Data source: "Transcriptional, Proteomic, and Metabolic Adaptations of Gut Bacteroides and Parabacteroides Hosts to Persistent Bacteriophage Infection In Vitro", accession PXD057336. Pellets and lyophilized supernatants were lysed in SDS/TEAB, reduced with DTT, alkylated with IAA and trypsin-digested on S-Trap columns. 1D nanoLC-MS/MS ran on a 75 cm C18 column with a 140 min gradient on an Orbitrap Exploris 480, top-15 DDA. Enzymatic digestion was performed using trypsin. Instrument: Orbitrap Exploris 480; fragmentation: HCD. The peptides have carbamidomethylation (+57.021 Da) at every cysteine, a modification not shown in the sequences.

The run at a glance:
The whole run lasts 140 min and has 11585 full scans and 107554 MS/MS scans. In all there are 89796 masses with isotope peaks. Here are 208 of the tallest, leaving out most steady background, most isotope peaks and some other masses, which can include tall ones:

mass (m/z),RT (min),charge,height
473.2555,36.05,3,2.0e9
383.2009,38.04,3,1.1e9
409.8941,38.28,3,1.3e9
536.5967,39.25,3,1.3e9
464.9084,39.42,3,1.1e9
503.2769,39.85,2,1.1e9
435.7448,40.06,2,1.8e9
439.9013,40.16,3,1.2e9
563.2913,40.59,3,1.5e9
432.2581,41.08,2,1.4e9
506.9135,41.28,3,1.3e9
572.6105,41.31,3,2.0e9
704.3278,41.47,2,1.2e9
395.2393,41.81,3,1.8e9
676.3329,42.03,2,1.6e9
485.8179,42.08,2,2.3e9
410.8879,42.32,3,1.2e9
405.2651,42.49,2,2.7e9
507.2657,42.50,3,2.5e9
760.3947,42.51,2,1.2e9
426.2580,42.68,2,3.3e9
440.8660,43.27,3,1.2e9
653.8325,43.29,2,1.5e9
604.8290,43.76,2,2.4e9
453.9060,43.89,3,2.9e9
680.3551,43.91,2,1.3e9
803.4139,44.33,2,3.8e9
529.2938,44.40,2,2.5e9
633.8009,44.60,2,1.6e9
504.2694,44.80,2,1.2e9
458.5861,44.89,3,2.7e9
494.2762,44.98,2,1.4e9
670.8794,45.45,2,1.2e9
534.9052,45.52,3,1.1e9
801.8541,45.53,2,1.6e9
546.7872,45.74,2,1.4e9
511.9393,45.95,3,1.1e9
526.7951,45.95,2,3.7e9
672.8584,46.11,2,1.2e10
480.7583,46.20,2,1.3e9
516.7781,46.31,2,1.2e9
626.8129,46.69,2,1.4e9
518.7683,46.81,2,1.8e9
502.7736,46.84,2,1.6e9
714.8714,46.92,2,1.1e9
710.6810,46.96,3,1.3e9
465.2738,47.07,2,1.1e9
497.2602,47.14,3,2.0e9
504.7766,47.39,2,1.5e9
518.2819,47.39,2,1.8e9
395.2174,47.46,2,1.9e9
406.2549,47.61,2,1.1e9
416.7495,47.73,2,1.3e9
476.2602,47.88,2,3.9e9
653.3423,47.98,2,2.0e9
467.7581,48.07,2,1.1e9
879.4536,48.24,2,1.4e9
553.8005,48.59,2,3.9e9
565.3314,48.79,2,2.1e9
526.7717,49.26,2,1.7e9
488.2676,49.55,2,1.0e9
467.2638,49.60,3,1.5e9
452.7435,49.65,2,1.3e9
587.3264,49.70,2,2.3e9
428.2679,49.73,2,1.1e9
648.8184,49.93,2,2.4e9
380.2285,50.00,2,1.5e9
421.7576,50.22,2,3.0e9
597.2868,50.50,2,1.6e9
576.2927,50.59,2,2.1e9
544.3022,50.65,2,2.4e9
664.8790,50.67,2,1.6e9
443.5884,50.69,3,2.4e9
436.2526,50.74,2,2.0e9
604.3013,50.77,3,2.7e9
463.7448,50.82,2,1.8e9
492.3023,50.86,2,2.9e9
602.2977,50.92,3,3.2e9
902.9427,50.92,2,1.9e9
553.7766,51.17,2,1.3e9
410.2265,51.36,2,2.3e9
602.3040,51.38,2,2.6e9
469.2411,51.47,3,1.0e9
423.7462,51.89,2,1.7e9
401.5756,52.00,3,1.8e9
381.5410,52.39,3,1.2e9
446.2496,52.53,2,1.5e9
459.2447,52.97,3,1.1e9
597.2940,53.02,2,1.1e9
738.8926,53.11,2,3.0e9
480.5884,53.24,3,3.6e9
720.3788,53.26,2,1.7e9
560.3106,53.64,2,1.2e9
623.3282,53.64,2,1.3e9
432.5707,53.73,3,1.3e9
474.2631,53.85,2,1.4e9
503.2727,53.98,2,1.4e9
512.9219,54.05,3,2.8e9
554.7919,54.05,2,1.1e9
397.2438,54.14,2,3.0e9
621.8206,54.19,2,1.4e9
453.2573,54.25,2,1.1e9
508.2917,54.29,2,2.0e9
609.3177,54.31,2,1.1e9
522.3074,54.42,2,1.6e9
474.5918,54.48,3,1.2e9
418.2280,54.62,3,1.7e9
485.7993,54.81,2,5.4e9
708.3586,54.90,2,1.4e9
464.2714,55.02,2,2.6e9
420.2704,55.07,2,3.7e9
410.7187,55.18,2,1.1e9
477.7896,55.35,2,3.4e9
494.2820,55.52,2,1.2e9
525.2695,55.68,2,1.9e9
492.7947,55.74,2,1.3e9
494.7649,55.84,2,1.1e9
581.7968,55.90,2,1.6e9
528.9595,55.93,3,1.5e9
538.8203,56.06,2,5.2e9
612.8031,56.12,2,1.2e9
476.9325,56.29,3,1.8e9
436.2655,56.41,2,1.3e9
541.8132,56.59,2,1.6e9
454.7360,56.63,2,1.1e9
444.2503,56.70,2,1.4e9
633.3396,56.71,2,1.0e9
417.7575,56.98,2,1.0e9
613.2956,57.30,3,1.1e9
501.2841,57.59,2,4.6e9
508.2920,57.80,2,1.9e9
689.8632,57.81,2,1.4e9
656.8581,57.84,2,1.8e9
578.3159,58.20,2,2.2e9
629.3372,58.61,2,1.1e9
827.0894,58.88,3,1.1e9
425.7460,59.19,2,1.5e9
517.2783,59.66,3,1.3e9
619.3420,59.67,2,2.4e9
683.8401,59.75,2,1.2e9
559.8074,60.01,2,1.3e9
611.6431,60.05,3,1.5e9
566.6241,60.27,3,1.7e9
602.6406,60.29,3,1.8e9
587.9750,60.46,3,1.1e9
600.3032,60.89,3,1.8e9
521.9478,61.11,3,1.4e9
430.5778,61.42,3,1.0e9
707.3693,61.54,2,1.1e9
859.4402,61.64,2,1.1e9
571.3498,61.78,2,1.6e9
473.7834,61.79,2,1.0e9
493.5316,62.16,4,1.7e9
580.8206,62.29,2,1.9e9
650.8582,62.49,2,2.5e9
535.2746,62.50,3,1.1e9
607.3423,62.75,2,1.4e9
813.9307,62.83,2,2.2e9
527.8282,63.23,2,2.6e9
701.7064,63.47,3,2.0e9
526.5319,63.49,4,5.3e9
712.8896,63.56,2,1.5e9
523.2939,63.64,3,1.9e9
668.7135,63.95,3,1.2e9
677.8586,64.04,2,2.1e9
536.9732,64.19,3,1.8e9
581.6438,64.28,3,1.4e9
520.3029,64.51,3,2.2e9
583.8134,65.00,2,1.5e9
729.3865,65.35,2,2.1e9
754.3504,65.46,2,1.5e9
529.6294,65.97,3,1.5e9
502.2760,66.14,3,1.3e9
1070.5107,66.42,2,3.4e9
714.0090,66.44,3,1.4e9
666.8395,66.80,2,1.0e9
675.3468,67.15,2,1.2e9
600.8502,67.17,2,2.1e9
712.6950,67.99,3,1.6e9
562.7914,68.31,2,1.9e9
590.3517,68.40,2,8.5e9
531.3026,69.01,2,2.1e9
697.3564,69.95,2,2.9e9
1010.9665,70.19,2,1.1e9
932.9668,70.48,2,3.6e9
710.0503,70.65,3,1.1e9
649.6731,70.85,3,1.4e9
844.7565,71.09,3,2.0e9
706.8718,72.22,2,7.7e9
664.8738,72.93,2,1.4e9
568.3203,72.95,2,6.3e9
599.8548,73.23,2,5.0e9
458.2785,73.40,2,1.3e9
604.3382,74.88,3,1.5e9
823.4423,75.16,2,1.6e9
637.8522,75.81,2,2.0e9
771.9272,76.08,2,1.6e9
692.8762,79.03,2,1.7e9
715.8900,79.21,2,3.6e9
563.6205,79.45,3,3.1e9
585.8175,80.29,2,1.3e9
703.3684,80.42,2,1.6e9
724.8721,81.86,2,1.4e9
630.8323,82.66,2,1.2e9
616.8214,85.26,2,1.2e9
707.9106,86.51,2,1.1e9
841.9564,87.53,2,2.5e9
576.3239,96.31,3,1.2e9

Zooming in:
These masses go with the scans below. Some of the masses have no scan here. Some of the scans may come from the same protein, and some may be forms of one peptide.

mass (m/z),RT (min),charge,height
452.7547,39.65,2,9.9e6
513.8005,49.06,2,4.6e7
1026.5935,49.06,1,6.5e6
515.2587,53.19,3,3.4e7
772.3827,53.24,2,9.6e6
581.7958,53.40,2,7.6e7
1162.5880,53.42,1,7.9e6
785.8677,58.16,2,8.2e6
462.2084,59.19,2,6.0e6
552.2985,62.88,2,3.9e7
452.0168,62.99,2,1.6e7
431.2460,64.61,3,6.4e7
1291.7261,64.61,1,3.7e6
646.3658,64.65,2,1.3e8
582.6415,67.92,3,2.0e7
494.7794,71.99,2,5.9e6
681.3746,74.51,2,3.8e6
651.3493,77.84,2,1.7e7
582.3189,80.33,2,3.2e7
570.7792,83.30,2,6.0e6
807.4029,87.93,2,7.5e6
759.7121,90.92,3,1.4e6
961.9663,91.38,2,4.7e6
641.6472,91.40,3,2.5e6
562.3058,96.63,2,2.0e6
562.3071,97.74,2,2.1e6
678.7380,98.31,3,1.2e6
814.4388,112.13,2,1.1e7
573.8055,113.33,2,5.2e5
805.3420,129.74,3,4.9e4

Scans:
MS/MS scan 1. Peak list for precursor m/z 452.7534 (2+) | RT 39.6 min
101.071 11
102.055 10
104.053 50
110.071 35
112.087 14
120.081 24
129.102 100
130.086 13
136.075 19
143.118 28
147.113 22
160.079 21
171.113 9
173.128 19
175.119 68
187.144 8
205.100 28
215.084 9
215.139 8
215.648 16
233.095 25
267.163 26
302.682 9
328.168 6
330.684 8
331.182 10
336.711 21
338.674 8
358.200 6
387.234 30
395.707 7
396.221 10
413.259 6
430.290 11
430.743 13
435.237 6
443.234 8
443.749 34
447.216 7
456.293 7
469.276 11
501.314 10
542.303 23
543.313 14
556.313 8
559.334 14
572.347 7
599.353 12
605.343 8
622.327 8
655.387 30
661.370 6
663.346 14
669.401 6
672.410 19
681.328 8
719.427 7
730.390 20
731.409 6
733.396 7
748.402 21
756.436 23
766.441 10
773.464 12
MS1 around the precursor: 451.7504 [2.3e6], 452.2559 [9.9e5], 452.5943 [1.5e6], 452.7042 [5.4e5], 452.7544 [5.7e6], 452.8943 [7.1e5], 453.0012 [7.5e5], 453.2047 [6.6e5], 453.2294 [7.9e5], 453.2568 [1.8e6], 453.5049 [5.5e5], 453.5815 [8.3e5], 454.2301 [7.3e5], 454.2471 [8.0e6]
Peak labels: 175.119: y1+ +R, 430.290: y3+ +VR, 559.334: y4+ +E, 672.410: y5+ +I, 336.711: y5++, 773.464: y6+ +T, 387.234: y6++, 233.095: b2+ +MT, 730.390: b6+, 413.259: y3-NH3+, 542.303: y4-NH3+, 655.387: y5-NH3+, 756.436: y6-NH3+, 215.084: b2-H2O+, 328.168: b3-H2O+, 205.100: a2+, 443.749: precursor-H2O++, 187.144: TI-CO internal, 215.139: TI internal, 102.055: immonium E, 104.053: immonium M, 112.087: immonium R-NH3
Putative IDs:
1) MTIEVRR (high)

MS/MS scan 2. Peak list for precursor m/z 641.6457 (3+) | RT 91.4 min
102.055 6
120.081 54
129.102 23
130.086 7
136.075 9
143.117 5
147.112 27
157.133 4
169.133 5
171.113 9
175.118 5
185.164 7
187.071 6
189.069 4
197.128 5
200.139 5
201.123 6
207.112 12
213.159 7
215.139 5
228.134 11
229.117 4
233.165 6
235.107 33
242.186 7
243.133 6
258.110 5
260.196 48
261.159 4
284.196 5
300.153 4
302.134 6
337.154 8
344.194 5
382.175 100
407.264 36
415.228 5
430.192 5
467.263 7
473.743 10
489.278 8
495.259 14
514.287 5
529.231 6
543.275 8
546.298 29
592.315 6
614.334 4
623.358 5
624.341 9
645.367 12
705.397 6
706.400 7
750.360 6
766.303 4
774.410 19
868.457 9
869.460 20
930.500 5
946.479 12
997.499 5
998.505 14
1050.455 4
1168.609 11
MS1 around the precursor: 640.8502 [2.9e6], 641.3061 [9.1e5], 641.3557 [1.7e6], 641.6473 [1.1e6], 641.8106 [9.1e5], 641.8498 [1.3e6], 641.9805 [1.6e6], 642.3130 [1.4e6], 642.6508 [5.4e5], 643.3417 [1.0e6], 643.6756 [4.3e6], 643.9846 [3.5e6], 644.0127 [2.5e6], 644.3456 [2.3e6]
Peak labels: 175.118: y1+ +R, 489.278: y5+, 546.298: y6+ +G, 645.367: y7+ +V, 774.410: y8+ +E, 930.500: y10+ +GV, 187.071: b2+ +AD, 258.110: b3+ +A, 766.303: b7+, 1050.455: b10+ +ING, 415.228: y4-NH3+, 102.055: immonium E, 136.075: immonium Y
Putative IDs:
1) ADAYDMVINGVEVGGGSIR (fairly high)
Another precursor seems to contribute: LGLEYLTNVMK (2+, m/z 640.85): 147.112: y1+, 171.113: b2+, 284.196: b3+, 592.315: y5+, 705.397: y6+, 868.457: y7+, 997.499: y8+

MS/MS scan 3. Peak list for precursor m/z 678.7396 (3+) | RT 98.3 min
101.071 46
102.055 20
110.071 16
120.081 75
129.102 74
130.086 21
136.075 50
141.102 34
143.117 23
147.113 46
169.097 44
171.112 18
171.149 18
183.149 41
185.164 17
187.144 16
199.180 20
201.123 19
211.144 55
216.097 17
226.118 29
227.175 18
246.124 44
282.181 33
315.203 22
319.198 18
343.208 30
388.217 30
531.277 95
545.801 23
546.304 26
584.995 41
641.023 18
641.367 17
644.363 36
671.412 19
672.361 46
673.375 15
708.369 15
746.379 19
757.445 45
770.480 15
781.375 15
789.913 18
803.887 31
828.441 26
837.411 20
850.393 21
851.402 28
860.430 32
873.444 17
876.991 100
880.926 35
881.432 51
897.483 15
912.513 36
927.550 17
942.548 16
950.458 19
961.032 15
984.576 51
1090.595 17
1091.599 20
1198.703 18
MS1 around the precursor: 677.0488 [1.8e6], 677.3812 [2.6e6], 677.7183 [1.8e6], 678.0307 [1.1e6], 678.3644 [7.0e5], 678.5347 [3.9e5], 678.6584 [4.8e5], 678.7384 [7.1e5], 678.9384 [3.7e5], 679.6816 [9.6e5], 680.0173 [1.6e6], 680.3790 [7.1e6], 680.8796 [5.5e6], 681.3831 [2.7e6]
Peak labels: 147.113: y1+ +K, 388.217: y4+ +PGS, 671.412: y7+ +VAL, 770.480: y8+ +V, 942.548: y10+ +TA, 171.112: b2+ +LG, 129.102: y1-H2O+, 130.086: y1-NH3+, 143.117: a2+, 101.071: immonium Q
Putative IDs:
1) LGIQVVVPQGTTAVVALPGSK (fairly high)

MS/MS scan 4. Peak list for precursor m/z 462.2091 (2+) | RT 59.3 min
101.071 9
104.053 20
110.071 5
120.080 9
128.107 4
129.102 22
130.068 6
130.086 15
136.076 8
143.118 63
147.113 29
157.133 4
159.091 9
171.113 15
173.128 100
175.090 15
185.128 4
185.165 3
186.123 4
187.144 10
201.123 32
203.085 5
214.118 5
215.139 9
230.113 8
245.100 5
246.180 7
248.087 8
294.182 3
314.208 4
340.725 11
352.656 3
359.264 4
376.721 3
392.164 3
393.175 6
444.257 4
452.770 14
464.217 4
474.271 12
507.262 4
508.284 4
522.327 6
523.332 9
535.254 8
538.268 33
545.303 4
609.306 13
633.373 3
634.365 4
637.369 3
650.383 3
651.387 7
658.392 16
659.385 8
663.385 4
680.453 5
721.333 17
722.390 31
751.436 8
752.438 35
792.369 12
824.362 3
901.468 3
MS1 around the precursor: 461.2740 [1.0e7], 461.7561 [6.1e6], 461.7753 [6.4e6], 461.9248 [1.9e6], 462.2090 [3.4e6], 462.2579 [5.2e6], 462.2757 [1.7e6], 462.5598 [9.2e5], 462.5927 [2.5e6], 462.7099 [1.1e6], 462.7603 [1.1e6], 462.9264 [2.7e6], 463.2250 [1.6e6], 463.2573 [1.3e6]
Peak labels: 147.113: y1+ +K, 464.217: y4+ +DAM, 535.254: y5+ +A, 721.333: y6+ +W, 792.369: y7+ +A, 203.085: b2+ +MA, 129.102: y1-H2O+, 130.086: y1-NH3+, 352.656: y6-NH3++, 175.090: a2+, 104.053: immonium M, 159.091: immonium W
Putative IDs:
1) MAWADAMK (high)
Another precursor seems to contribute: GLTQYLVK (2+, m/z 461.27): 171.113: b2+, 246.180: y2+, 359.264: y3+, 522.327: y4+, 650.383: y5+, 751.436: y6+

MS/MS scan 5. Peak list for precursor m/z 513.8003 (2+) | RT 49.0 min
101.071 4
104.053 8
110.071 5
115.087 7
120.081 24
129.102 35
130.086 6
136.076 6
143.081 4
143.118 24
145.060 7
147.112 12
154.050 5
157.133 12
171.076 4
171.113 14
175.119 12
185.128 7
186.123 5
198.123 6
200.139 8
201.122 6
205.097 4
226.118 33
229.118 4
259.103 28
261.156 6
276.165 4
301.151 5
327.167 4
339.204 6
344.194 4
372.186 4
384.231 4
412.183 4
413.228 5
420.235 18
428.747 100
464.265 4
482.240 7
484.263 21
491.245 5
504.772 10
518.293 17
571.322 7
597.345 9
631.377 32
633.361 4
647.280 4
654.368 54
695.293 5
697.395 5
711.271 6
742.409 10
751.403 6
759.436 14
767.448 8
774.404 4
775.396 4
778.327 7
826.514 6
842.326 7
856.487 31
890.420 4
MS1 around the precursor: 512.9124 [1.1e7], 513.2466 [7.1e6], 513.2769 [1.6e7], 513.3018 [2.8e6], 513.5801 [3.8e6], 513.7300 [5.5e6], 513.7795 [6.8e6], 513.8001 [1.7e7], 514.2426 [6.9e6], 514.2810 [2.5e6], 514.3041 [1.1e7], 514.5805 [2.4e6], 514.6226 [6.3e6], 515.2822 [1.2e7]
Peak labels: 147.112: y1+ +K, 261.156: y2+ +N, 518.293: y5+ +GSL, 631.377: y6+ +L, 759.436: y7+ +Q, 856.487: y8+ +P, 428.747: y8++, 464.265: y9++ +A, 171.113: b2+ +VA, 129.102: y1-H2O+, 130.086: y1-NH3+, 742.409: y7-NH3+, 420.235: y8-NH3++, 143.118: a2+, 339.204: PQL internal, 372.186: GSLN internal, 101.071: immonium Q
Putative IDs:
1) VAPQLGSLNK (high)

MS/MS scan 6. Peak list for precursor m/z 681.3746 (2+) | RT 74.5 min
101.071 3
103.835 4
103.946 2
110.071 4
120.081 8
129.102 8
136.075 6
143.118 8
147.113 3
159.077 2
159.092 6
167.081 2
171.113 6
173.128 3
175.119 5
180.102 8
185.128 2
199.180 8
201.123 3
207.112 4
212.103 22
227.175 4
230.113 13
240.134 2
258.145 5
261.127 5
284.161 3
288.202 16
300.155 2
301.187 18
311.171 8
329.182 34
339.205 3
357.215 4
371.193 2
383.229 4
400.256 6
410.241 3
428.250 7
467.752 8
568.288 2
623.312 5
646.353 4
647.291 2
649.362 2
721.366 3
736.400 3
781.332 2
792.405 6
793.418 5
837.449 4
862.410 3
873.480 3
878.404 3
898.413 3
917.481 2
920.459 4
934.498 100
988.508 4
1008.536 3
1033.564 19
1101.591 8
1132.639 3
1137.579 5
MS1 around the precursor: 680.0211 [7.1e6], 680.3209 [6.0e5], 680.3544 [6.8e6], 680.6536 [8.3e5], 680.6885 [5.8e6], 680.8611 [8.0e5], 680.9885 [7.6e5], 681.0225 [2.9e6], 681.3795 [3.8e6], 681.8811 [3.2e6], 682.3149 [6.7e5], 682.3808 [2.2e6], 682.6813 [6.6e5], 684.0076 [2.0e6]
Peak labels: 175.119: y1+ +R, 288.202: y2+ +I, 623.312: y5+ +YGD, 736.400: y6+ +L, 837.449: y7+ +T, 934.498: y8+ +P, 467.752: y8++, 1033.564: y9+ +V, 1132.639: y10+ +V, 159.077: b2+ +AS, 230.113: b3+ +A, 329.182: b4+ +V, 428.250: b5+ +V, 917.481: y8-NH3+, 212.103: b3-H2O+, 311.171: b4-H2O+, 410.241: b5-H2O+, 301.187: a4+, 400.256: a5+, 143.118: AV-CO internal, 171.113: AV internal, 240.134: SAV-H2O internal, 258.145: SAV internal, 357.215: SAVV internal, 136.075: immonium Y
Putative IDs:
1) ASAVVPTLYGDIR (high)

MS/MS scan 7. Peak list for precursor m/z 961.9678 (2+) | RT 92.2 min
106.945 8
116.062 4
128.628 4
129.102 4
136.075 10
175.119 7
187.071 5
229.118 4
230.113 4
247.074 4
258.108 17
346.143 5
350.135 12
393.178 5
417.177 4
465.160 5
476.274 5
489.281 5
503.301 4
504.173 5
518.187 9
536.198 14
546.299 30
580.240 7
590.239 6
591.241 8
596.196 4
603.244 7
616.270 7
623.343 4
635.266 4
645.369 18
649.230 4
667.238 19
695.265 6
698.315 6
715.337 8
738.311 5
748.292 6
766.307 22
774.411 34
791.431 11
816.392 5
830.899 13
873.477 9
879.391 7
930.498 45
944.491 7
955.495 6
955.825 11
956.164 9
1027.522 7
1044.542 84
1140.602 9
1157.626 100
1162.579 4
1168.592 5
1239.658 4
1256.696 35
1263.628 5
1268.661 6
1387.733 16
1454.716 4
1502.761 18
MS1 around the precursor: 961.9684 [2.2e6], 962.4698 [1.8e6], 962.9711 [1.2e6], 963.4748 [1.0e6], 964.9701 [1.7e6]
Same neutral mass as scan 2, at another charge. Shared peaks include scan 2's b3+, b7+, y1+, y5+, y6+, y7+, y8+ and y10+.
Peak labels: 175.119: y1+ +R, 489.281: y5+, 546.299: y6+ +G, 645.369: y7+ +V, 774.411: y8+ +E, 873.477: y9+ +V, 930.498: y10+ +G, 1044.542: y11+ +N, 1157.626: y12+ +I, 1256.696: y13+ +V, 1387.733: y14+ +M, 1502.761: y15+ +D, 187.071: b2+ +AD, 258.108: b3+ +A, 536.198: b5+ +YD, 667.238: b6+ +M, 766.307: b7+ +V, 879.391: b8+ +I, 1027.522: y11-NH3+, 1140.602: y12-NH3+, 1239.658: y13-NH3+, 518.187: b5-H2O+, 649.230: b6-H2O+, 748.292: b7-H2O+, 230.113: a3+, 738.311: a7+, 229.118: VE internal, 247.074: DM internal, 346.143: DMV internal, 350.135: DAY internal, 465.160: DAYD internal, 136.075: immonium Y
Putative IDs:
1) ADAYDMVINGVEVGGGSIR (high)

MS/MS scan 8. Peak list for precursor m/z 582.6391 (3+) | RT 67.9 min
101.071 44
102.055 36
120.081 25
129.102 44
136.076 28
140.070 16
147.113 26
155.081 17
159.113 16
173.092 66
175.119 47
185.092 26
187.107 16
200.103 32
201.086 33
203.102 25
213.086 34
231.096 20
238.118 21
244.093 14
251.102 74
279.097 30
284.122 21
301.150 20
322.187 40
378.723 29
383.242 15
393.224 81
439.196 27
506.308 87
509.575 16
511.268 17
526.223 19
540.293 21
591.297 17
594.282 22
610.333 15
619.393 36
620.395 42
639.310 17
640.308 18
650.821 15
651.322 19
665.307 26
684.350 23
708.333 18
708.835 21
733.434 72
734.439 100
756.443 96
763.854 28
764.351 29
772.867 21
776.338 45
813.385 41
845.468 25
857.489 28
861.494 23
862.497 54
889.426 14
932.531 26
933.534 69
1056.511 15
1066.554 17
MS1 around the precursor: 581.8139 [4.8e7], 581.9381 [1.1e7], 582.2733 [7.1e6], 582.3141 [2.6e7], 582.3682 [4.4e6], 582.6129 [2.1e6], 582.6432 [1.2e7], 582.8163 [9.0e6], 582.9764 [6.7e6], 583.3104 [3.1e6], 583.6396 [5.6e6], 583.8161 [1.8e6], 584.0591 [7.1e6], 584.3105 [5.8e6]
Peak labels: 147.113: y1+ +K, 383.242: y3+ +HV, 756.443: y6+ +PYL, 378.723: y6++, 857.489: y7+ +T, 776.338: b6+, 889.426: b7+ +I, 129.102: y1-H2O+, 101.071: immonium Q, 136.076: immonium Y
Putative IDs:
1) LPYNCQITPYLHVK (fairly high)
Another precursor seems to contribute: ETAQNILAFR (2+, m/z 581.81): 175.119: y1+, 231.096: b2+, 322.187: y2+, 393.224: y3+, 506.308: y4+, 619.393: y5+, 733.434: y6+, 861.494: y7+, 932.531: y8+

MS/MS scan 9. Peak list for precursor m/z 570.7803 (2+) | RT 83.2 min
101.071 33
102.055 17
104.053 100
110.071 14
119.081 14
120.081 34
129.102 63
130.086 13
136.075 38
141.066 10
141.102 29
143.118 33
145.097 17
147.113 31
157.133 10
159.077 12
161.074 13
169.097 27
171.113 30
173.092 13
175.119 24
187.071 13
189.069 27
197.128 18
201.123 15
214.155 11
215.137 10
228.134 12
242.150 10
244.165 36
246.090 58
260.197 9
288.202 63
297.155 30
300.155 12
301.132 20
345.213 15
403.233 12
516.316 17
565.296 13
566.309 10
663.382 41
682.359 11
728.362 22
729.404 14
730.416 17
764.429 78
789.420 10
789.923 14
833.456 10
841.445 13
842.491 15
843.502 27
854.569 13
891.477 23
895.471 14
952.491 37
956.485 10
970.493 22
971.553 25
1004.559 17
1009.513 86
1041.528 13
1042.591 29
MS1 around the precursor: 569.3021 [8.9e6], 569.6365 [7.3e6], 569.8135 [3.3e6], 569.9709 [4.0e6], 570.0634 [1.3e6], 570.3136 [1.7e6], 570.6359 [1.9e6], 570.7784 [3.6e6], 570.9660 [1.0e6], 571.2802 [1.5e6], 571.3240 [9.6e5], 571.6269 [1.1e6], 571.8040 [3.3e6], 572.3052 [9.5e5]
Peak labels: 175.119: y1+ +R, 288.202: y2+ +L, 403.233: y3+ +D, 516.316: y4+ +I, 663.382: y5+ +F, 764.429: y6+ +T, 895.471: y7+ +M, 952.491: y8+ +G, 1009.513: y9+ +G, 189.069: b2+ +MG, 246.090: b3+ +G, 161.074: a2+, 104.053: immonium M, 120.081: immonium F
Putative IDs:
1) MGGMTFIDLR (high)

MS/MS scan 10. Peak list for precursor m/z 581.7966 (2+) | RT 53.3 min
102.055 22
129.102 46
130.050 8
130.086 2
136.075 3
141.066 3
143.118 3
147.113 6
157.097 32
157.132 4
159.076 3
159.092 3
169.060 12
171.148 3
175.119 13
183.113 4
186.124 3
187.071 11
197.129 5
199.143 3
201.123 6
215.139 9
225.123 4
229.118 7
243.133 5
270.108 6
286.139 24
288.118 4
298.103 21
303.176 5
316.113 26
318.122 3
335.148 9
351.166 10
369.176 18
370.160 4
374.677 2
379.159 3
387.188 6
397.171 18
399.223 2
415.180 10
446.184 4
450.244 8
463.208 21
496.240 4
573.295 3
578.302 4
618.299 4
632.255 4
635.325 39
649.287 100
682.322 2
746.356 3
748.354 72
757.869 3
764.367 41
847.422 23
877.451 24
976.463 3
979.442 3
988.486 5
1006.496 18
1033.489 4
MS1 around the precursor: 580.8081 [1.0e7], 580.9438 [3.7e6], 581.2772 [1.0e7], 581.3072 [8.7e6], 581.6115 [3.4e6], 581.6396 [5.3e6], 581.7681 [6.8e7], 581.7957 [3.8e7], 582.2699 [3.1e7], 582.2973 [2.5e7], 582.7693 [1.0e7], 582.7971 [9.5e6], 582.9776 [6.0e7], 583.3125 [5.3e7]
Peak labels: 175.119: y1+ +R, 303.176: y2+ +Q, 450.244: y3+ +F, 578.302: y4+ +Q, 635.325: y5+ +G, 764.367: y6+ +E, 877.451: y7+ +L, 1006.496: y8+ +E, 157.097: b2+ +GV, 286.139: b3+ +E, 399.223: b4+ +L, 618.299: y5-NH3+, 746.356: y6-H2O+, 129.102: a2+, 102.055: immonium E
Putative IDs:
1) GVELEGQFQR (high)
Another precursor seems to contribute: EGEVVWQCR (2+, m/z 581.77): 187.071: b2+, 316.113: b3+, 335.148: y2+, 415.180: b4+, 463.208: y3+, 649.287: y4+, 748.354: y5+, 847.422: y6+, 976.463: y7+, 1033.489: y8+

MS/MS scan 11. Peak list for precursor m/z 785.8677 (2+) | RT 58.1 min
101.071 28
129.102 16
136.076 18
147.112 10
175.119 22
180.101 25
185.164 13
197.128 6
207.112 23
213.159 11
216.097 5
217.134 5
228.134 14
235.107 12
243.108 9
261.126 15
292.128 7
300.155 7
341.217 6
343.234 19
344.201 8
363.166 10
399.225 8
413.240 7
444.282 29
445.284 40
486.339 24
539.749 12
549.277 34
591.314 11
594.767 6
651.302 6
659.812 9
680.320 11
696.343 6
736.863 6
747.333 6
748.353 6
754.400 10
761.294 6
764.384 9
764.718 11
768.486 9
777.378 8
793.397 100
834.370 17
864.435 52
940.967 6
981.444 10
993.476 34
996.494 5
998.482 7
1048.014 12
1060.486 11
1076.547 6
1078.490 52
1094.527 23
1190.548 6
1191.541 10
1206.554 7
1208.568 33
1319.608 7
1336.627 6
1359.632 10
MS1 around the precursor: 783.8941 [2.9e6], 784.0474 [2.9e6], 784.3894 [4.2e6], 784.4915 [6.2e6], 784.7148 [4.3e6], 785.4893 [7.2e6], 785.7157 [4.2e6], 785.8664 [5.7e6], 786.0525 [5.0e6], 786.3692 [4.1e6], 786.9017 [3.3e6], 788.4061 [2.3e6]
Peak labels: 175.119: y1+ +R, 549.277: y4+ +PNY, 696.343: y5+ +F, 793.397: y6+ +P, 864.435: y7+ +A, 993.476: y8+ +E, 1094.527: y9+ +T, 1208.568: y10+ +N, 1336.627: y11+ +Q, 235.107: b2+ +AY, 363.166: b3+ +Q, 1190.548: y10-H2O+, 1191.541: y10-NH3+, 1319.608: y11-NH3+, 659.812: y11-H2O++, 207.112: a2+, 216.097: NT internal, 243.108: QN internal, 292.128: YQ internal, 101.071: immonium Q, 136.076: immonium Y
Putative IDs:
1) AYQNTEAPFPNYR (high)
Another precursor seems to contribute: IM[Oxidation]VDFKGDKVQPFSTNNENR (3+, m/z 785.72): 261.126: b2+, 747.333: y6+, 834.370: y7+, 981.444: y8+, 1078.490: y9+, 1206.554: y10+

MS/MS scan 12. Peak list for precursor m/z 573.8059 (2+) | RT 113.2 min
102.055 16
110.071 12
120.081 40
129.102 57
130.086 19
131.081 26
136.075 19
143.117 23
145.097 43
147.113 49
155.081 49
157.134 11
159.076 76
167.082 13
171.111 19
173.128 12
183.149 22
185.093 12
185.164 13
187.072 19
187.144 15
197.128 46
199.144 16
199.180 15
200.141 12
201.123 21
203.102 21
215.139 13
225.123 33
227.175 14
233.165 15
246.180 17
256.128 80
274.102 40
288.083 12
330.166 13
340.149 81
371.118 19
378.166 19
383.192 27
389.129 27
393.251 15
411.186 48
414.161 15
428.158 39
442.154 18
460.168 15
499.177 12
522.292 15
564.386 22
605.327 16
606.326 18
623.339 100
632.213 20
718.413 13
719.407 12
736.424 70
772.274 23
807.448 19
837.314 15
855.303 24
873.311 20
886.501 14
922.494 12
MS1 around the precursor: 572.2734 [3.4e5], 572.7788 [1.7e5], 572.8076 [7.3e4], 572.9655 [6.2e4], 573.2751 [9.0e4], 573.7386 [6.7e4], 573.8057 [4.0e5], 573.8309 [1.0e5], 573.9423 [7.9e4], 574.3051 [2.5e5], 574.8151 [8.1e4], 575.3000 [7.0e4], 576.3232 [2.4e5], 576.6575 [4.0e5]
Peak labels: 147.113: y1+ +K, 246.180: y2+ +V, 393.251: y3+ +F, 522.292: y4+ +E, 623.339: y5+ +T, 736.424: y6+ +L, 922.494: y8+ +DA, 225.123: b2+ +[Gln->pyro-Glu]-QL, 340.149: b3+ +D, 411.186: b4+ +A, 129.102: y1-H2O+, 130.086: y1-NH3+, 605.327: y5-H2O+, 718.413: y6-H2O+, 197.128: a2+, 383.192: a4+, 378.166: TEF internal, 102.055: immonium E, 120.081: immonium F
Putative IDs:
1) [Gln->pyro-Glu]-QLDALTEFVK (high)

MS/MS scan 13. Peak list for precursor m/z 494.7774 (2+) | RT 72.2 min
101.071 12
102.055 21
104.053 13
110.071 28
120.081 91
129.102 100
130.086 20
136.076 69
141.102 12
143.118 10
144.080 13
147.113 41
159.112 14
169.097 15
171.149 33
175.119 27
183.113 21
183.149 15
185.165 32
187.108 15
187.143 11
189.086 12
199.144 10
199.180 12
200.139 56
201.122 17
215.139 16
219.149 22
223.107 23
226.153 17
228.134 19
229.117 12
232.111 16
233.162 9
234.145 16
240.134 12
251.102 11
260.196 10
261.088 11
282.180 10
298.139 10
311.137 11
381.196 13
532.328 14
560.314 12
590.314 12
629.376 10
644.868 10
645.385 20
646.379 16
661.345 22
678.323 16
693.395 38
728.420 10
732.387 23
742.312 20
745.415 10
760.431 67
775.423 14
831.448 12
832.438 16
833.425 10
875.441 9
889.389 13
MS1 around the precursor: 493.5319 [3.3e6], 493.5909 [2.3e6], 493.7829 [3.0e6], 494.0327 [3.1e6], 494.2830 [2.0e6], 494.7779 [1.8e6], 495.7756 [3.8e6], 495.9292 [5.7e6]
Peak labels: 147.113: y1+ +K, 234.145: y2+ +S, 646.379: y6+, 775.423: y7+ +E, 832.438: y8+ +G, 129.102: y1-H2O+, 130.086: y1-NH3+, 102.055: immonium E
Putative IDs:
1) RGEEIVASK (medium)

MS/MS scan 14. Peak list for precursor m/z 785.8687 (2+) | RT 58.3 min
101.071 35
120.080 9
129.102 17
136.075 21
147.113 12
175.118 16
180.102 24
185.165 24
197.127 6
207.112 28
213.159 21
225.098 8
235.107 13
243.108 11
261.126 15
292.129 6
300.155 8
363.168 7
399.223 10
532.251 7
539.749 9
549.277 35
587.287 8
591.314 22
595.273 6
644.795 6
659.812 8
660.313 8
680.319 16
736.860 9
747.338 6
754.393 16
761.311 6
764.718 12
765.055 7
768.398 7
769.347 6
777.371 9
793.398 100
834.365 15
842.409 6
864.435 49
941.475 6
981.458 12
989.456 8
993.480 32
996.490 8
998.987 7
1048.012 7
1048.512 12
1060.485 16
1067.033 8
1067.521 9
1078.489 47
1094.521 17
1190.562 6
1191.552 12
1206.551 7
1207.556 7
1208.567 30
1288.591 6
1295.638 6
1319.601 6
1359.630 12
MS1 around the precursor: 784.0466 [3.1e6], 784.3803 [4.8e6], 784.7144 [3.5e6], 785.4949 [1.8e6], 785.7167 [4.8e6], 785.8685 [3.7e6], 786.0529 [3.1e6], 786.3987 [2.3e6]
Same precursor as scan 11 and at about the same time. Recurring here: scan 11's b3+, y1+, y4+, y6+, y7+, y8+, y9+ and y10+.
Peak labels: 175.118: y1+ +R, 549.277: y4+ +PNY, 793.398: y6+ +PF, 864.435: y7+ +A, 993.480: y8+ +E, 1094.521: y9+ +T, 1208.567: y10+ +N, 235.107: b2+ +AY, 363.168: b3+ +Q, 532.251: y4-NH3+, 1190.562: y10-H2O+, 1319.601: y11-NH3+, 659.812: y11-H2O++, 761.311: b7-NH3+, 207.112: a2+, 243.108: QN internal, 292.129: YQ internal, 101.071: immonium Q, 120.080: immonium F, 136.075: immonium Y, 660.313: y11-H2O++ 13C
Putative IDs:
1) AYQNTEAPFPNYR (high)
Another precursor seems to contribute: VLADLAM[Oxidation]NHPEAFK (2+, m/z 786.40): 147.113: y1+, 213.159: b2+, 399.223: b4+, 591.314: y5+, 842.409: y7+, 989.456: y8+, 1060.485: y9+, 1288.591: y11+, 1359.630: y12+

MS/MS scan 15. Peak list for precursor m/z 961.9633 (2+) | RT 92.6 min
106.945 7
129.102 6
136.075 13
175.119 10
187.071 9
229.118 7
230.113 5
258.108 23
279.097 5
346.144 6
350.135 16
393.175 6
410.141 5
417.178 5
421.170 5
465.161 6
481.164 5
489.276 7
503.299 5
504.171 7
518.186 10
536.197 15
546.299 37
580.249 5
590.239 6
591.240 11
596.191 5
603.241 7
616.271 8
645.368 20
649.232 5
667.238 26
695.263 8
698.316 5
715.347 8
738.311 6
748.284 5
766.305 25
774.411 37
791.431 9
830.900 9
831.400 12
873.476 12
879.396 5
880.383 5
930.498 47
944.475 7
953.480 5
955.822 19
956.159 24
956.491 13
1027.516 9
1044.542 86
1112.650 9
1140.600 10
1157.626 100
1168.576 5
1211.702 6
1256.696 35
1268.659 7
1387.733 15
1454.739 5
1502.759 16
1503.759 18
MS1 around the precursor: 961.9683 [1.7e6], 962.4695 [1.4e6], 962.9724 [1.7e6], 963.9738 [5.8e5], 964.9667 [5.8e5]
Same neutral mass as scan 2, in a different charge state. Shared peaks include that scan's b3+, b7+, y1+, y5+, y6+, y7+, y8+ and y10+.
Peak labels: 175.119: y1+ +R, 489.276: y5+, 546.299: y6+ +G, 645.368: y7+ +V, 774.411: y8+ +E, 873.476: y9+ +V, 930.498: y10+ +G, 1044.542: y11+ +N, 1157.626: y12+ +I, 1256.696: y13+ +V, 1387.733: y14+ +M, 1502.759: y15+ +D, 187.071: b2+ +AD, 258.108: b3+ +A, 421.170: b4+ +Y, 536.197: b5+ +D, 667.238: b6+ +M, 766.305: b7+ +V, 879.396: b8+ +I, 1027.516: y11-NH3+, 1140.600: y12-NH3+, 518.186: b5-H2O+, 649.232: b6-H2O+, 230.113: a3+, 393.175: a4+, 738.311: a7+, 229.118: VE internal, 279.097: YD internal, 346.144: DMV internal, 350.135: DAY internal, 465.161: DAYD internal, 136.075: immonium Y, 1503.759: y15+ 13C
Putative IDs:
1) ADAYDMVINGVEVGGGSIR (high)

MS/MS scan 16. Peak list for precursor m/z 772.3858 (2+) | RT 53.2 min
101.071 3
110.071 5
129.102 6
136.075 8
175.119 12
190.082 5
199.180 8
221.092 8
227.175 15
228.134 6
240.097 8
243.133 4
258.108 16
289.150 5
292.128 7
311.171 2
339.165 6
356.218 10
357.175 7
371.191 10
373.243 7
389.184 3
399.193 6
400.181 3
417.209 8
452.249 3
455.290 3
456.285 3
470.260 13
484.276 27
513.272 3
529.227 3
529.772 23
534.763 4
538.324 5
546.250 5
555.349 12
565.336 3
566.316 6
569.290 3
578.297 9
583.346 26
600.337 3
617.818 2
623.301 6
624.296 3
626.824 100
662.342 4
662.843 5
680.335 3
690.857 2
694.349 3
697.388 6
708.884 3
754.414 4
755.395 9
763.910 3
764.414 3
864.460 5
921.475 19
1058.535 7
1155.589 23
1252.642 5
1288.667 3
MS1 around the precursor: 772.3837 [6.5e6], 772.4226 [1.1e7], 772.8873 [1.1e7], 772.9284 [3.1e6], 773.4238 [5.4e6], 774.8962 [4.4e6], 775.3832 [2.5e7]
Peak labels: 175.119: y1+ +R, 694.349: y6+, 864.460: y8+ +GL, 1058.535: y10+ +HG, 529.772: y10++, 1155.589: y11+ +P, 578.297: y11++, 1252.642: y12+ +P, 626.824: y12++, 662.342: y13++ +A, 690.857: y14++ +G, 221.092: b2+ +YG, 292.128: b3+ +A, 389.184: b4+ +P, 569.290: y11-H2O++, 617.818: y12-H2O++, 228.134: GGL internal, 110.071: immonium H, 136.075: immonium Y, 662.843: y13++ 13C
Putative IDs:
1) YGAPPHGGLAYGLDR (high)

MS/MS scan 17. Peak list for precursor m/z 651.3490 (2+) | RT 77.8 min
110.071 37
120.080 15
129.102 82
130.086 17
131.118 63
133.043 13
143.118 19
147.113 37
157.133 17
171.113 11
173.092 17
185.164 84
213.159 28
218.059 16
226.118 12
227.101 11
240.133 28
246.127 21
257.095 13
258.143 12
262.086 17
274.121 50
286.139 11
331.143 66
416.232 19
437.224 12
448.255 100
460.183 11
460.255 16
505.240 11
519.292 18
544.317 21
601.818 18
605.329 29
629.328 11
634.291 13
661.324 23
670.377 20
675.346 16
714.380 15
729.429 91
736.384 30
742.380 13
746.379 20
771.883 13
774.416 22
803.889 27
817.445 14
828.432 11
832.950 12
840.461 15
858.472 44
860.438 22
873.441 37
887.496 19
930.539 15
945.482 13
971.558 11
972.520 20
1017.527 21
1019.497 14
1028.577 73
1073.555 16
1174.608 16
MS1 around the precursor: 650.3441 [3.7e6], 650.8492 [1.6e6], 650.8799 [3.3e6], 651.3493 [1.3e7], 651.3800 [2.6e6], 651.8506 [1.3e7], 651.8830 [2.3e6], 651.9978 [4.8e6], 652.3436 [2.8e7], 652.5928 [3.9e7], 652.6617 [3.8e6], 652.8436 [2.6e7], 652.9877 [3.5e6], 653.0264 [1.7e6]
Peak labels: 147.113: y1+ +K, 448.255: y4+ +PGF, 519.292: y5+ +A, 729.429: y7+ +PL, 858.472: y8+ +E, 971.558: y9+ +I, 1028.577: y10+ +G, 274.121: b2+ +LC, 331.143: b3+ +G, 129.102: y1-H2O+, 130.086: y1-NH3+, 840.461: y8-H2O+, 246.127: a2+, 226.118: APG internal, 460.183: CGIE internal, 120.080: immonium F, 133.043: immonium C(cam)
Putative IDs:
1) LCGIEPLAPGFK (high)
Another precursor seems to contribute: VLNDKFGILDGLM[Oxidation]TTVHSTTATQK (4+, m/z 652.34): 213.159: b2+, 736.384: y7+, 774.416: b7+, 873.441: y8+, 887.496: b8+, 1073.555: y10+, 1174.608: y11+

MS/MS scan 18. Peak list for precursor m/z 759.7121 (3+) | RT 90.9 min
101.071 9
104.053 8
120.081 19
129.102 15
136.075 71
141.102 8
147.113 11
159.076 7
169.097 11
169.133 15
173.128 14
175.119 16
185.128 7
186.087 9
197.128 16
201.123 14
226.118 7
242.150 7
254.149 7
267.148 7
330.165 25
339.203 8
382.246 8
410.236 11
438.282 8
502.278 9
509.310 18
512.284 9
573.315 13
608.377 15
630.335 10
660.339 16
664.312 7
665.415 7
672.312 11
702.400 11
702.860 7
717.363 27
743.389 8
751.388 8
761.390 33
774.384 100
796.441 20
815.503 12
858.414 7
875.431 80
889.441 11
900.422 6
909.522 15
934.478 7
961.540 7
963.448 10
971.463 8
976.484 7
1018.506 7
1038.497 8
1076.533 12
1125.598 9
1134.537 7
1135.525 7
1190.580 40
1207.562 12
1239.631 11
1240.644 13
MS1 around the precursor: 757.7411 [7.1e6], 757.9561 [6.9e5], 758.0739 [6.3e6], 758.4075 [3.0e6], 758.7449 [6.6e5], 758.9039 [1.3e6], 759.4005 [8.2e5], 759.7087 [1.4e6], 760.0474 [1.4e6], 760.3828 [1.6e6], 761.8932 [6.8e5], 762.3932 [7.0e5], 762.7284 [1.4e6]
Peak labels: 175.119: y1+ +R, 502.278: y4+ +NNV, 573.315: y5+ +A, 660.339: y6+ +S, 717.363: y7+ +G, 774.384: y8+ +G, 875.431: y9+ +T, 1038.497: y10+ +Y, 169.097: b2+ +AP, 410.236: b5+ +AGL, 509.310: b6+ +V, 608.377: b7+ +V, 796.441: b9+ +GM, 909.522: b10+ +L, 1125.598: b12+ +TD, 1239.631: b13+ +N, 858.414: y9-NH3+, 1134.537: y11-H2O+, 141.102: a2+, 382.246: a5+, 159.076: TG internal, 186.087: AN internal, 226.118: PAG internal, 242.150: AGL internal, 330.165: LTD internal, 339.203: PAGL internal, 104.053: immonium M, 136.075: immonium Y, 1240.644: b13+ 13C
Putative IDs:
1) APAGLVVGMLTDNYTGGSANNVR (high)

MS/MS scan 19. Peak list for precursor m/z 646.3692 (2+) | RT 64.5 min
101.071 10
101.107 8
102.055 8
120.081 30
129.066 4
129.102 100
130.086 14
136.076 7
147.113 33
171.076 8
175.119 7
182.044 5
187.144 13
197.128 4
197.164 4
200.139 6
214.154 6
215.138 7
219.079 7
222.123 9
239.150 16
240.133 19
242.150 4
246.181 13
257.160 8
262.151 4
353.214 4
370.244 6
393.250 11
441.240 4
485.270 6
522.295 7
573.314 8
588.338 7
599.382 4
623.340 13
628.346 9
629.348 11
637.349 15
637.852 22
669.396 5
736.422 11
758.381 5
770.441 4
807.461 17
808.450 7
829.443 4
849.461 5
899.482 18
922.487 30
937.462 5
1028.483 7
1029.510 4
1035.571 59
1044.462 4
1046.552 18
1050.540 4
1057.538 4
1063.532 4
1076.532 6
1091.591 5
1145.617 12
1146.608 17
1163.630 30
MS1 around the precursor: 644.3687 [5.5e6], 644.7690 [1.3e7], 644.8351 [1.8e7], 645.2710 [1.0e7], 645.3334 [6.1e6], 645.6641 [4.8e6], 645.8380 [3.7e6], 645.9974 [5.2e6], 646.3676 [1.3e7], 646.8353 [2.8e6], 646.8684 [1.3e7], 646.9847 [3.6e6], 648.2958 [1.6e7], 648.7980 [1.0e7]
Compared with scan 12, the neutral mass is about 145.13 Da heavier. Shared peaks include that scan's y1+, y2+, y3+, y4+, y5+, y6+ and y8+. Moved by the same mass: that scan's b2+ to 370.244 (b3+ here), b3+ to 485.270 (b4+ here).
Peak labels: 147.113: y1+ +K, 246.181: y2+ +V, 393.250: y3+ +F, 522.295: y4+ +E, 623.340: y5+ +T, 736.422: y6+ +L, 807.461: y7+ +A, 922.487: y8+ +D, 1035.571: y9+ +L, 1163.630: y10+ +Q, 257.160: b2+ +KQ, 370.244: b3+ +L, 485.270: b4+ +D, 669.396: b6+ +AL, 770.441: b7+ +T, 899.482: b8+ +E, 1046.552: b9+ +F, 1145.617: b10+ +V, 573.314: b10++, 129.102: y1-H2O+, 130.086: y1-NH3+, 1146.608: y10-NH3+, 239.150: b2-H2O+, 240.133: b2-NH3+, 353.214: b3-NH3+, 441.240: b8-H2O++, 101.107: a1+, 637.852: precursor-NH3++, 187.144: LT-CO internal, 197.128: LT-H2O internal, 214.154: QL-CO internal, 215.138: LT internal, 242.150: QL internal, 101.071: immonium Q, 102.055: immonium E, 120.081: immonium F
Putative IDs:
1) KQLDALTEFVK (high)

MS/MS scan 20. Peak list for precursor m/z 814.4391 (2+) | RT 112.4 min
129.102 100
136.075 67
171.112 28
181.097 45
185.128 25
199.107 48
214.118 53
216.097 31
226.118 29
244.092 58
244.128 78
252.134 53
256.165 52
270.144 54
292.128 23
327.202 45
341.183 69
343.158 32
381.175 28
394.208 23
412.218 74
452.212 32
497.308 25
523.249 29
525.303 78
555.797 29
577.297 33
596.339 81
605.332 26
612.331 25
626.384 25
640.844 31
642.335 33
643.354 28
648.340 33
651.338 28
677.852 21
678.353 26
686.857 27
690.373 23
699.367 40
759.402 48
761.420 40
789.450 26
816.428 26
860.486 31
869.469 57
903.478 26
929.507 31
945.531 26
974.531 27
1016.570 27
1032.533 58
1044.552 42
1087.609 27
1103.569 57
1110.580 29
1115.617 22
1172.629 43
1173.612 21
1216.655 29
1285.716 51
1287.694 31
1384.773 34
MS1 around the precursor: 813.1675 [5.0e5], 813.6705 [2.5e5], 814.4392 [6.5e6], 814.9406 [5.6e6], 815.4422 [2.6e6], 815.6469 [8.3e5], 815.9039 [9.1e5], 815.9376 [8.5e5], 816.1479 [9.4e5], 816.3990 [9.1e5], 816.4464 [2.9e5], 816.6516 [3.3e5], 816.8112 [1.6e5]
Peak labels: none
Putative IDs: unassigned

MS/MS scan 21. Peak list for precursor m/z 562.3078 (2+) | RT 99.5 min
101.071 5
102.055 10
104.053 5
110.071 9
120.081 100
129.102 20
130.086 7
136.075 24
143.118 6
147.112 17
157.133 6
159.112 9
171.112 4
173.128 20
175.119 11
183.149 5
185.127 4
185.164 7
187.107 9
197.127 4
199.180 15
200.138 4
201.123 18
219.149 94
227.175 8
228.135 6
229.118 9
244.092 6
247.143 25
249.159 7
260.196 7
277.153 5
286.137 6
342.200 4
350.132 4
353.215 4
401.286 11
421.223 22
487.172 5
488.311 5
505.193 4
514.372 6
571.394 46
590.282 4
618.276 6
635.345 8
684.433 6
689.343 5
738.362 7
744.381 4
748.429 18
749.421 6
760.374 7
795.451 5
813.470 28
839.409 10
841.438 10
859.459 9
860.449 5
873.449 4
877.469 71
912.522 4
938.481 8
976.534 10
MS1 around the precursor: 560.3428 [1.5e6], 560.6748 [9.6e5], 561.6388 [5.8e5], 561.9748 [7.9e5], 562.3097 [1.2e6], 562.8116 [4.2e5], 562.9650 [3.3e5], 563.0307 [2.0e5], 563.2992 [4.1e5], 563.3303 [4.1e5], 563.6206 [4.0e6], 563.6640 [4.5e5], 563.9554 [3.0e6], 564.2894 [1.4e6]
Peak labels: 147.112: y1+ +K, 260.196: y2+ +L, 488.311: y4+ +DI, 635.345: y5+ +M[Oxidation], 748.429: y6+ +L, 877.469: y7+ +E, 976.534: y8+ +V, 247.143: b2+ +FV, 129.102: y1-H2O+, 130.086: y1-NH3+, 684.433: y6-CH4SO+, 813.470: y7-CH4SO+, 859.459: y7-H2O+, 860.449: y7-NH3+, 219.149: a2+, 201.123: VE-CO internal, 229.118: VE internal, 505.193: ELM[Oxidation]D internal, 102.055: immonium E, 104.053: immonium M, 120.081: immonium F
Putative IDs:
1) FVELM[Oxidation]DILK (high)
Another precursor seems to contribute: LLDQGEAGDNVGLLLR (3+, m/z 561.64): 175.119: y1+, 227.175: b2+, 342.200: b3+, 401.286: y3+, 514.372: y4+, 571.394: y5+

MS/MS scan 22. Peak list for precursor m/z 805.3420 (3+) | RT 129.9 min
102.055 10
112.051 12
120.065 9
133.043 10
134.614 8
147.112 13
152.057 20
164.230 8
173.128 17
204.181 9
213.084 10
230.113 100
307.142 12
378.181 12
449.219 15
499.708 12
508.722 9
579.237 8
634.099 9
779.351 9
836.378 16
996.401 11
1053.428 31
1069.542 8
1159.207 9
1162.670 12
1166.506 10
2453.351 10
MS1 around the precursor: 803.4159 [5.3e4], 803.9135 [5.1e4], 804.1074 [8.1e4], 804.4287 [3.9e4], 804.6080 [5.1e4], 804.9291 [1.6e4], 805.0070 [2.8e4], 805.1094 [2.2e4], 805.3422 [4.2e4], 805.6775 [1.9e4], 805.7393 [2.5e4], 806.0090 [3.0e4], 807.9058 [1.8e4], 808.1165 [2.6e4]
Peak labels: none
Putative IDs: unidentified

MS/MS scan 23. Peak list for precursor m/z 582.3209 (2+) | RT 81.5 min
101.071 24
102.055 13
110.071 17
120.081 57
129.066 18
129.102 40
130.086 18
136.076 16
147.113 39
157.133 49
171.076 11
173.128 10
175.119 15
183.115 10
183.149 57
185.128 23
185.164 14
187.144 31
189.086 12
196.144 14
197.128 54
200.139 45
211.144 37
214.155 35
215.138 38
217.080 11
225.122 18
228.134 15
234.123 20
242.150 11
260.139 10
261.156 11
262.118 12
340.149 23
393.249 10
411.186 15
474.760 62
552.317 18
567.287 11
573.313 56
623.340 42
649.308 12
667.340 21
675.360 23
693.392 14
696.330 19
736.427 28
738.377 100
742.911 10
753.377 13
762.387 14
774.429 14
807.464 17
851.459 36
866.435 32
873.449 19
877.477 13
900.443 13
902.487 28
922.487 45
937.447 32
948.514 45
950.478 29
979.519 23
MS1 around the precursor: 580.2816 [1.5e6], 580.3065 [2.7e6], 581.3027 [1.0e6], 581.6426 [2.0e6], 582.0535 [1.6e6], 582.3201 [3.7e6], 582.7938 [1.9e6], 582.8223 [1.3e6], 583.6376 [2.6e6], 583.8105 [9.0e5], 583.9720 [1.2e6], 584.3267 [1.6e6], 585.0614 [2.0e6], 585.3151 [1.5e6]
Relative to scan 12, this peptide measures about 17.03 Da heavier. Recurring here: scan 12's y1+, y3+, y5+, y6+ and y8+. Shifted by that mass: that scan's b2+ to 242.150.
Peak labels: 147.113: y1+ +K, 393.249: y3+ +FV, 623.340: y5+ +TE, 736.427: y6+ +L, 807.464: y7+ +A, 922.487: y8+ +D, 242.150: b2+ +QL, 129.102: y1-H2O+, 130.086: y1-NH3+, 225.122: b2-NH3+, 340.149: b3-NH3+, 411.186: b4-NH3+, 753.377: b7-H2O+, 900.443: b8-H2O+, 101.071: a1+, 214.155: a2+, 573.313: precursor-H2O++, 102.055: immonium E, 120.081: immonium F
Putative IDs:
1) QLDALTEFVK (high)

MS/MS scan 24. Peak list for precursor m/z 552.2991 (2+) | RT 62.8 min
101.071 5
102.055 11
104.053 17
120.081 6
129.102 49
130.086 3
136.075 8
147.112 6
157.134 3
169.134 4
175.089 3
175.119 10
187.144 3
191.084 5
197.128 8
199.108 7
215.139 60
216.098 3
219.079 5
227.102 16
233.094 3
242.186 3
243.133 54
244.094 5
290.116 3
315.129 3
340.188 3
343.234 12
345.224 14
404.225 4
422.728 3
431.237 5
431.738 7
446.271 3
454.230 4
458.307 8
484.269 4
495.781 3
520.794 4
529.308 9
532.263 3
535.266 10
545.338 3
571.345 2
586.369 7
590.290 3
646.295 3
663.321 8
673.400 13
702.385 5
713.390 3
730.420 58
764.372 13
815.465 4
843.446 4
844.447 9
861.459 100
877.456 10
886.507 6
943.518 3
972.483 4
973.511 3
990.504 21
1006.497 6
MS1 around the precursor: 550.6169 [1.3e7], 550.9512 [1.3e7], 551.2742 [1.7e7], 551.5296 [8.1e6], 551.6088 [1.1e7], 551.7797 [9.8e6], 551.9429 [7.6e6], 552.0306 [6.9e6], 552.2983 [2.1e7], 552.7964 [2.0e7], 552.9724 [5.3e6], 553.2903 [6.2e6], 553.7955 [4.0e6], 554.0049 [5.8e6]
Peak labels: 175.119: y1+ +R, 345.224: y3+ +GL, 458.307: y4+ +L, 586.369: y5+ +Q, 673.400: y6+ +S, 730.420: y7+ +G, 861.459: y8+ +M, 431.237: y8++, 990.504: y9+ +E, 243.133: b2+ +LE, 713.390: y7-NH3+, 843.446: y8-H2O+, 972.483: y9-H2O+, 215.139: a2+, 216.098: SQ internal, 101.071: immonium Q, 102.055: immonium E, 104.053: immonium M
Putative IDs:
1) LEMGSQLGLR (high)
Another precursor seems to contribute: DKFQAINEANEVLSDPEKR (4+, m/z 551.53): 529.308: y4+, 590.290: b5+, 844.447: y7+, 943.518: y8+

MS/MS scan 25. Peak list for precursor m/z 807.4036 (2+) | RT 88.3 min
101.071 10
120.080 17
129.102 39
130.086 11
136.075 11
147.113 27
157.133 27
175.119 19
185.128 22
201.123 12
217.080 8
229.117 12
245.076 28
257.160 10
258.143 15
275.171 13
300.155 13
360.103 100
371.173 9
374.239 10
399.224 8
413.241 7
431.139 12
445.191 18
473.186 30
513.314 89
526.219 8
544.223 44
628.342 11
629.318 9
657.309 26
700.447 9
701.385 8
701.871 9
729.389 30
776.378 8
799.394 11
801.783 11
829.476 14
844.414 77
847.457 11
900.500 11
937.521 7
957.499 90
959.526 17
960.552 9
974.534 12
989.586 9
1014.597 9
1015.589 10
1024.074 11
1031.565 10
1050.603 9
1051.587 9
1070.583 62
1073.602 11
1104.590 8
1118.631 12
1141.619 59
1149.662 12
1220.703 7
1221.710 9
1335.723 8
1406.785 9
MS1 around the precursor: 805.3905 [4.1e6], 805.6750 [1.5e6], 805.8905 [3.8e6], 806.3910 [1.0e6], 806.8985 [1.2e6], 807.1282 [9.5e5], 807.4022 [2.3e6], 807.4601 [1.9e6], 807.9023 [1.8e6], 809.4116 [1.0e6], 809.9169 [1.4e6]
Peak labels: 175.119: y1+ +R, 513.314: y5+, 628.342: y6+ +D, 729.389: y7+ +T, 844.414: y8+ +D, 957.499: y9+ +L, 1070.583: y10+ +L, 1141.619: y11+ +A, 245.076: b2+ +DE, 360.103: b3+ +D, 473.186: b4+ +I, 544.223: b5+ +A, 657.309: b6+ +L, 257.160: y2-NH3+, 526.219: b5-H2O+, 217.080: a2+, 445.191: a4+, 201.123: DI-CO internal, 229.117: DI internal, 300.155: DIA internal, 413.241: DIAL internal
Putative IDs:
1) DEDIALLDTDPAAVR (high)
Another precursor seems to contribute: AIEEPLRQIVANAGKEGAVVVQK (3+, m/z 807.13): 147.113: y1+, 185.128: b2+, 275.171: y2+, 374.239: y3+, 829.476: y8+, 1014.597: y10+, 1149.662: b10+, 1220.703: b11+

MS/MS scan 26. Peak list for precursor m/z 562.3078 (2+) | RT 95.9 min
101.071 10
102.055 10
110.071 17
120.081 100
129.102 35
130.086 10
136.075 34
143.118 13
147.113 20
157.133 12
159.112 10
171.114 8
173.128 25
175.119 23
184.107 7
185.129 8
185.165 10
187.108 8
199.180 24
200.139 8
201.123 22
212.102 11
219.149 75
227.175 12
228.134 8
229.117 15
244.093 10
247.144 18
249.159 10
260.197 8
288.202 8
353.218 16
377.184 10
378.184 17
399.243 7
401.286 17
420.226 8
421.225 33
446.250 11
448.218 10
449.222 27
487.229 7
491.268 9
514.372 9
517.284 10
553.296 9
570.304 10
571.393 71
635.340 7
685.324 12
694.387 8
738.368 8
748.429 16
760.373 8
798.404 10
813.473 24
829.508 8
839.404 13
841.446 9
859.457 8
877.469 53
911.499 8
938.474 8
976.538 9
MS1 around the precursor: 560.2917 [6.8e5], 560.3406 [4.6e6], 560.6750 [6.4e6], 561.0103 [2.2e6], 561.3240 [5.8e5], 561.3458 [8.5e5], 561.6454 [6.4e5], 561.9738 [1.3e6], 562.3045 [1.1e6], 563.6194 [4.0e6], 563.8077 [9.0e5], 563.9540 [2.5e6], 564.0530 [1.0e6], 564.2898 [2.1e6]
Same precursor as scan 21, but 4 min earlier. The peaks in common include that scan's b2+, y1+, y2+, y5+, y6+, y7+ and y8+.
Peak labels: 147.113: y1+ +K, 260.197: y2+ +L, 635.340: y5+ +M[Oxidation]DI, 748.429: y6+ +L, 877.469: y7+ +E, 976.538: y8+ +V, 247.144: b2+ +FV, 129.102: y1-H2O+, 130.086: y1-NH3+, 813.473: y7-CH4SO+, 859.457: y7-H2O+, 219.149: a2+, 553.296: precursor-H2O++, 102.055: immonium E, 120.081: immonium F
Putative IDs:
1) FVELM[Oxidation]DILK (high)

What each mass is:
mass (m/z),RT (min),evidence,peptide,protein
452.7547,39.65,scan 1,MTIEVRR,aspS
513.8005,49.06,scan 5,VAPQLGSLNK,Glycoside hydrolase (A0A415MVZ1)
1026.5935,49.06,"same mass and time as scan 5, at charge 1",VAPQLGSLNK,Glycoside hydrolase (A0A415MVZ1)
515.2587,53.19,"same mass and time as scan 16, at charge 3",YGAPPHGGLAYGLDR,aspS
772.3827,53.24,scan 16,YGAPPHGGLAYGLDR,aspS
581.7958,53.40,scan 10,GVELEGQFQR,aspS
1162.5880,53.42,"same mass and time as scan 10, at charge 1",GVELEGQFQR,aspS
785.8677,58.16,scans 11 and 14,AYQNTEAPFPNYR,Glycoside hydrolase (A0A415MVZ1)
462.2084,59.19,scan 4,MAWADAMK,aspS
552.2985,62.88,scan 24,LEMGSQLGLR,aspS
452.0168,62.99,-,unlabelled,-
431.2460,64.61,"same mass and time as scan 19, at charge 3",KQLDALTEFVK,aspS
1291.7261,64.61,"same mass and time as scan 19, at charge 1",KQLDALTEFVK,aspS
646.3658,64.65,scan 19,KQLDALTEFVK,aspS
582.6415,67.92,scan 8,LPYNCQITPYLHVK,Glycoside hydrolase (A0A415MVZ1)
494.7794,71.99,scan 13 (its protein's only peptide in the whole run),RGEEIVASK (uncertain),"Arginine deiminase-related protein (A0AAP3SI64), if the peptide is right (rests on one peptide)"
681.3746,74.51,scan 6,ASAVVPTLYGDIR,Glycoside hydrolase (A0A415MVZ1)
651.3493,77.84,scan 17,LCGIEPLAPGFK,Glycoside hydrolase (A0A415MVZ1)
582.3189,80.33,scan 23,QLDALTEFVK,aspS
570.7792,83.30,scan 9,MGGMTFIDLR,aspS
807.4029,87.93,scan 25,DEDIALLDTDPAAVR,aspS
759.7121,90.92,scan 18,APAGLVVGMLTDNYTGGSANNVR,Glycoside hydrolase (A0A415MVZ1)
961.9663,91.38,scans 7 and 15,ADAYDMVINGVEVGGGSIR,aspS
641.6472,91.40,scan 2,ADAYDMVINGVEVGGGSIR,aspS
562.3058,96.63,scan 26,FVELM[Oxidation]DILK,aspS
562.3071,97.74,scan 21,FVELM[Oxidation]DILK,aspS
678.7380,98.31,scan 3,LGIQVVVPQGTTAVVALPGSK,Glycoside hydrolase (A0A415MVZ1)
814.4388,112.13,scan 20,unlabelled,-
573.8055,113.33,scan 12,[Gln->pyro-Glu]-QLDALTEFVK,aspS
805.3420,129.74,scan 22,unlabelled,-

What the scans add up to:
- Scans 1, 2, 4, 7, 9, 10, 12, 15, 16, 19, 21, 23, 24, 25 and 26: 11 peptides of Aspartate--tRNA ligase (aspS, A0A415AG44, Bacteroides intestinalis). These scans cover residues 31-40, 146-152, 263-280, 295-303, 330-340, 408-417, 454-487 and 521-535 of its 585 residues.
- Scans 3, 5, 6, 8, 11, 14, 17 and 18: 7 peptides of Glycoside hydrolase (DWZ95_22440, A0A415MVZ1, Bacteroides intestinalis). These scans cover residues 159-171, 246-282, 655-666, 670-692 and 702-722 of its 734 residues.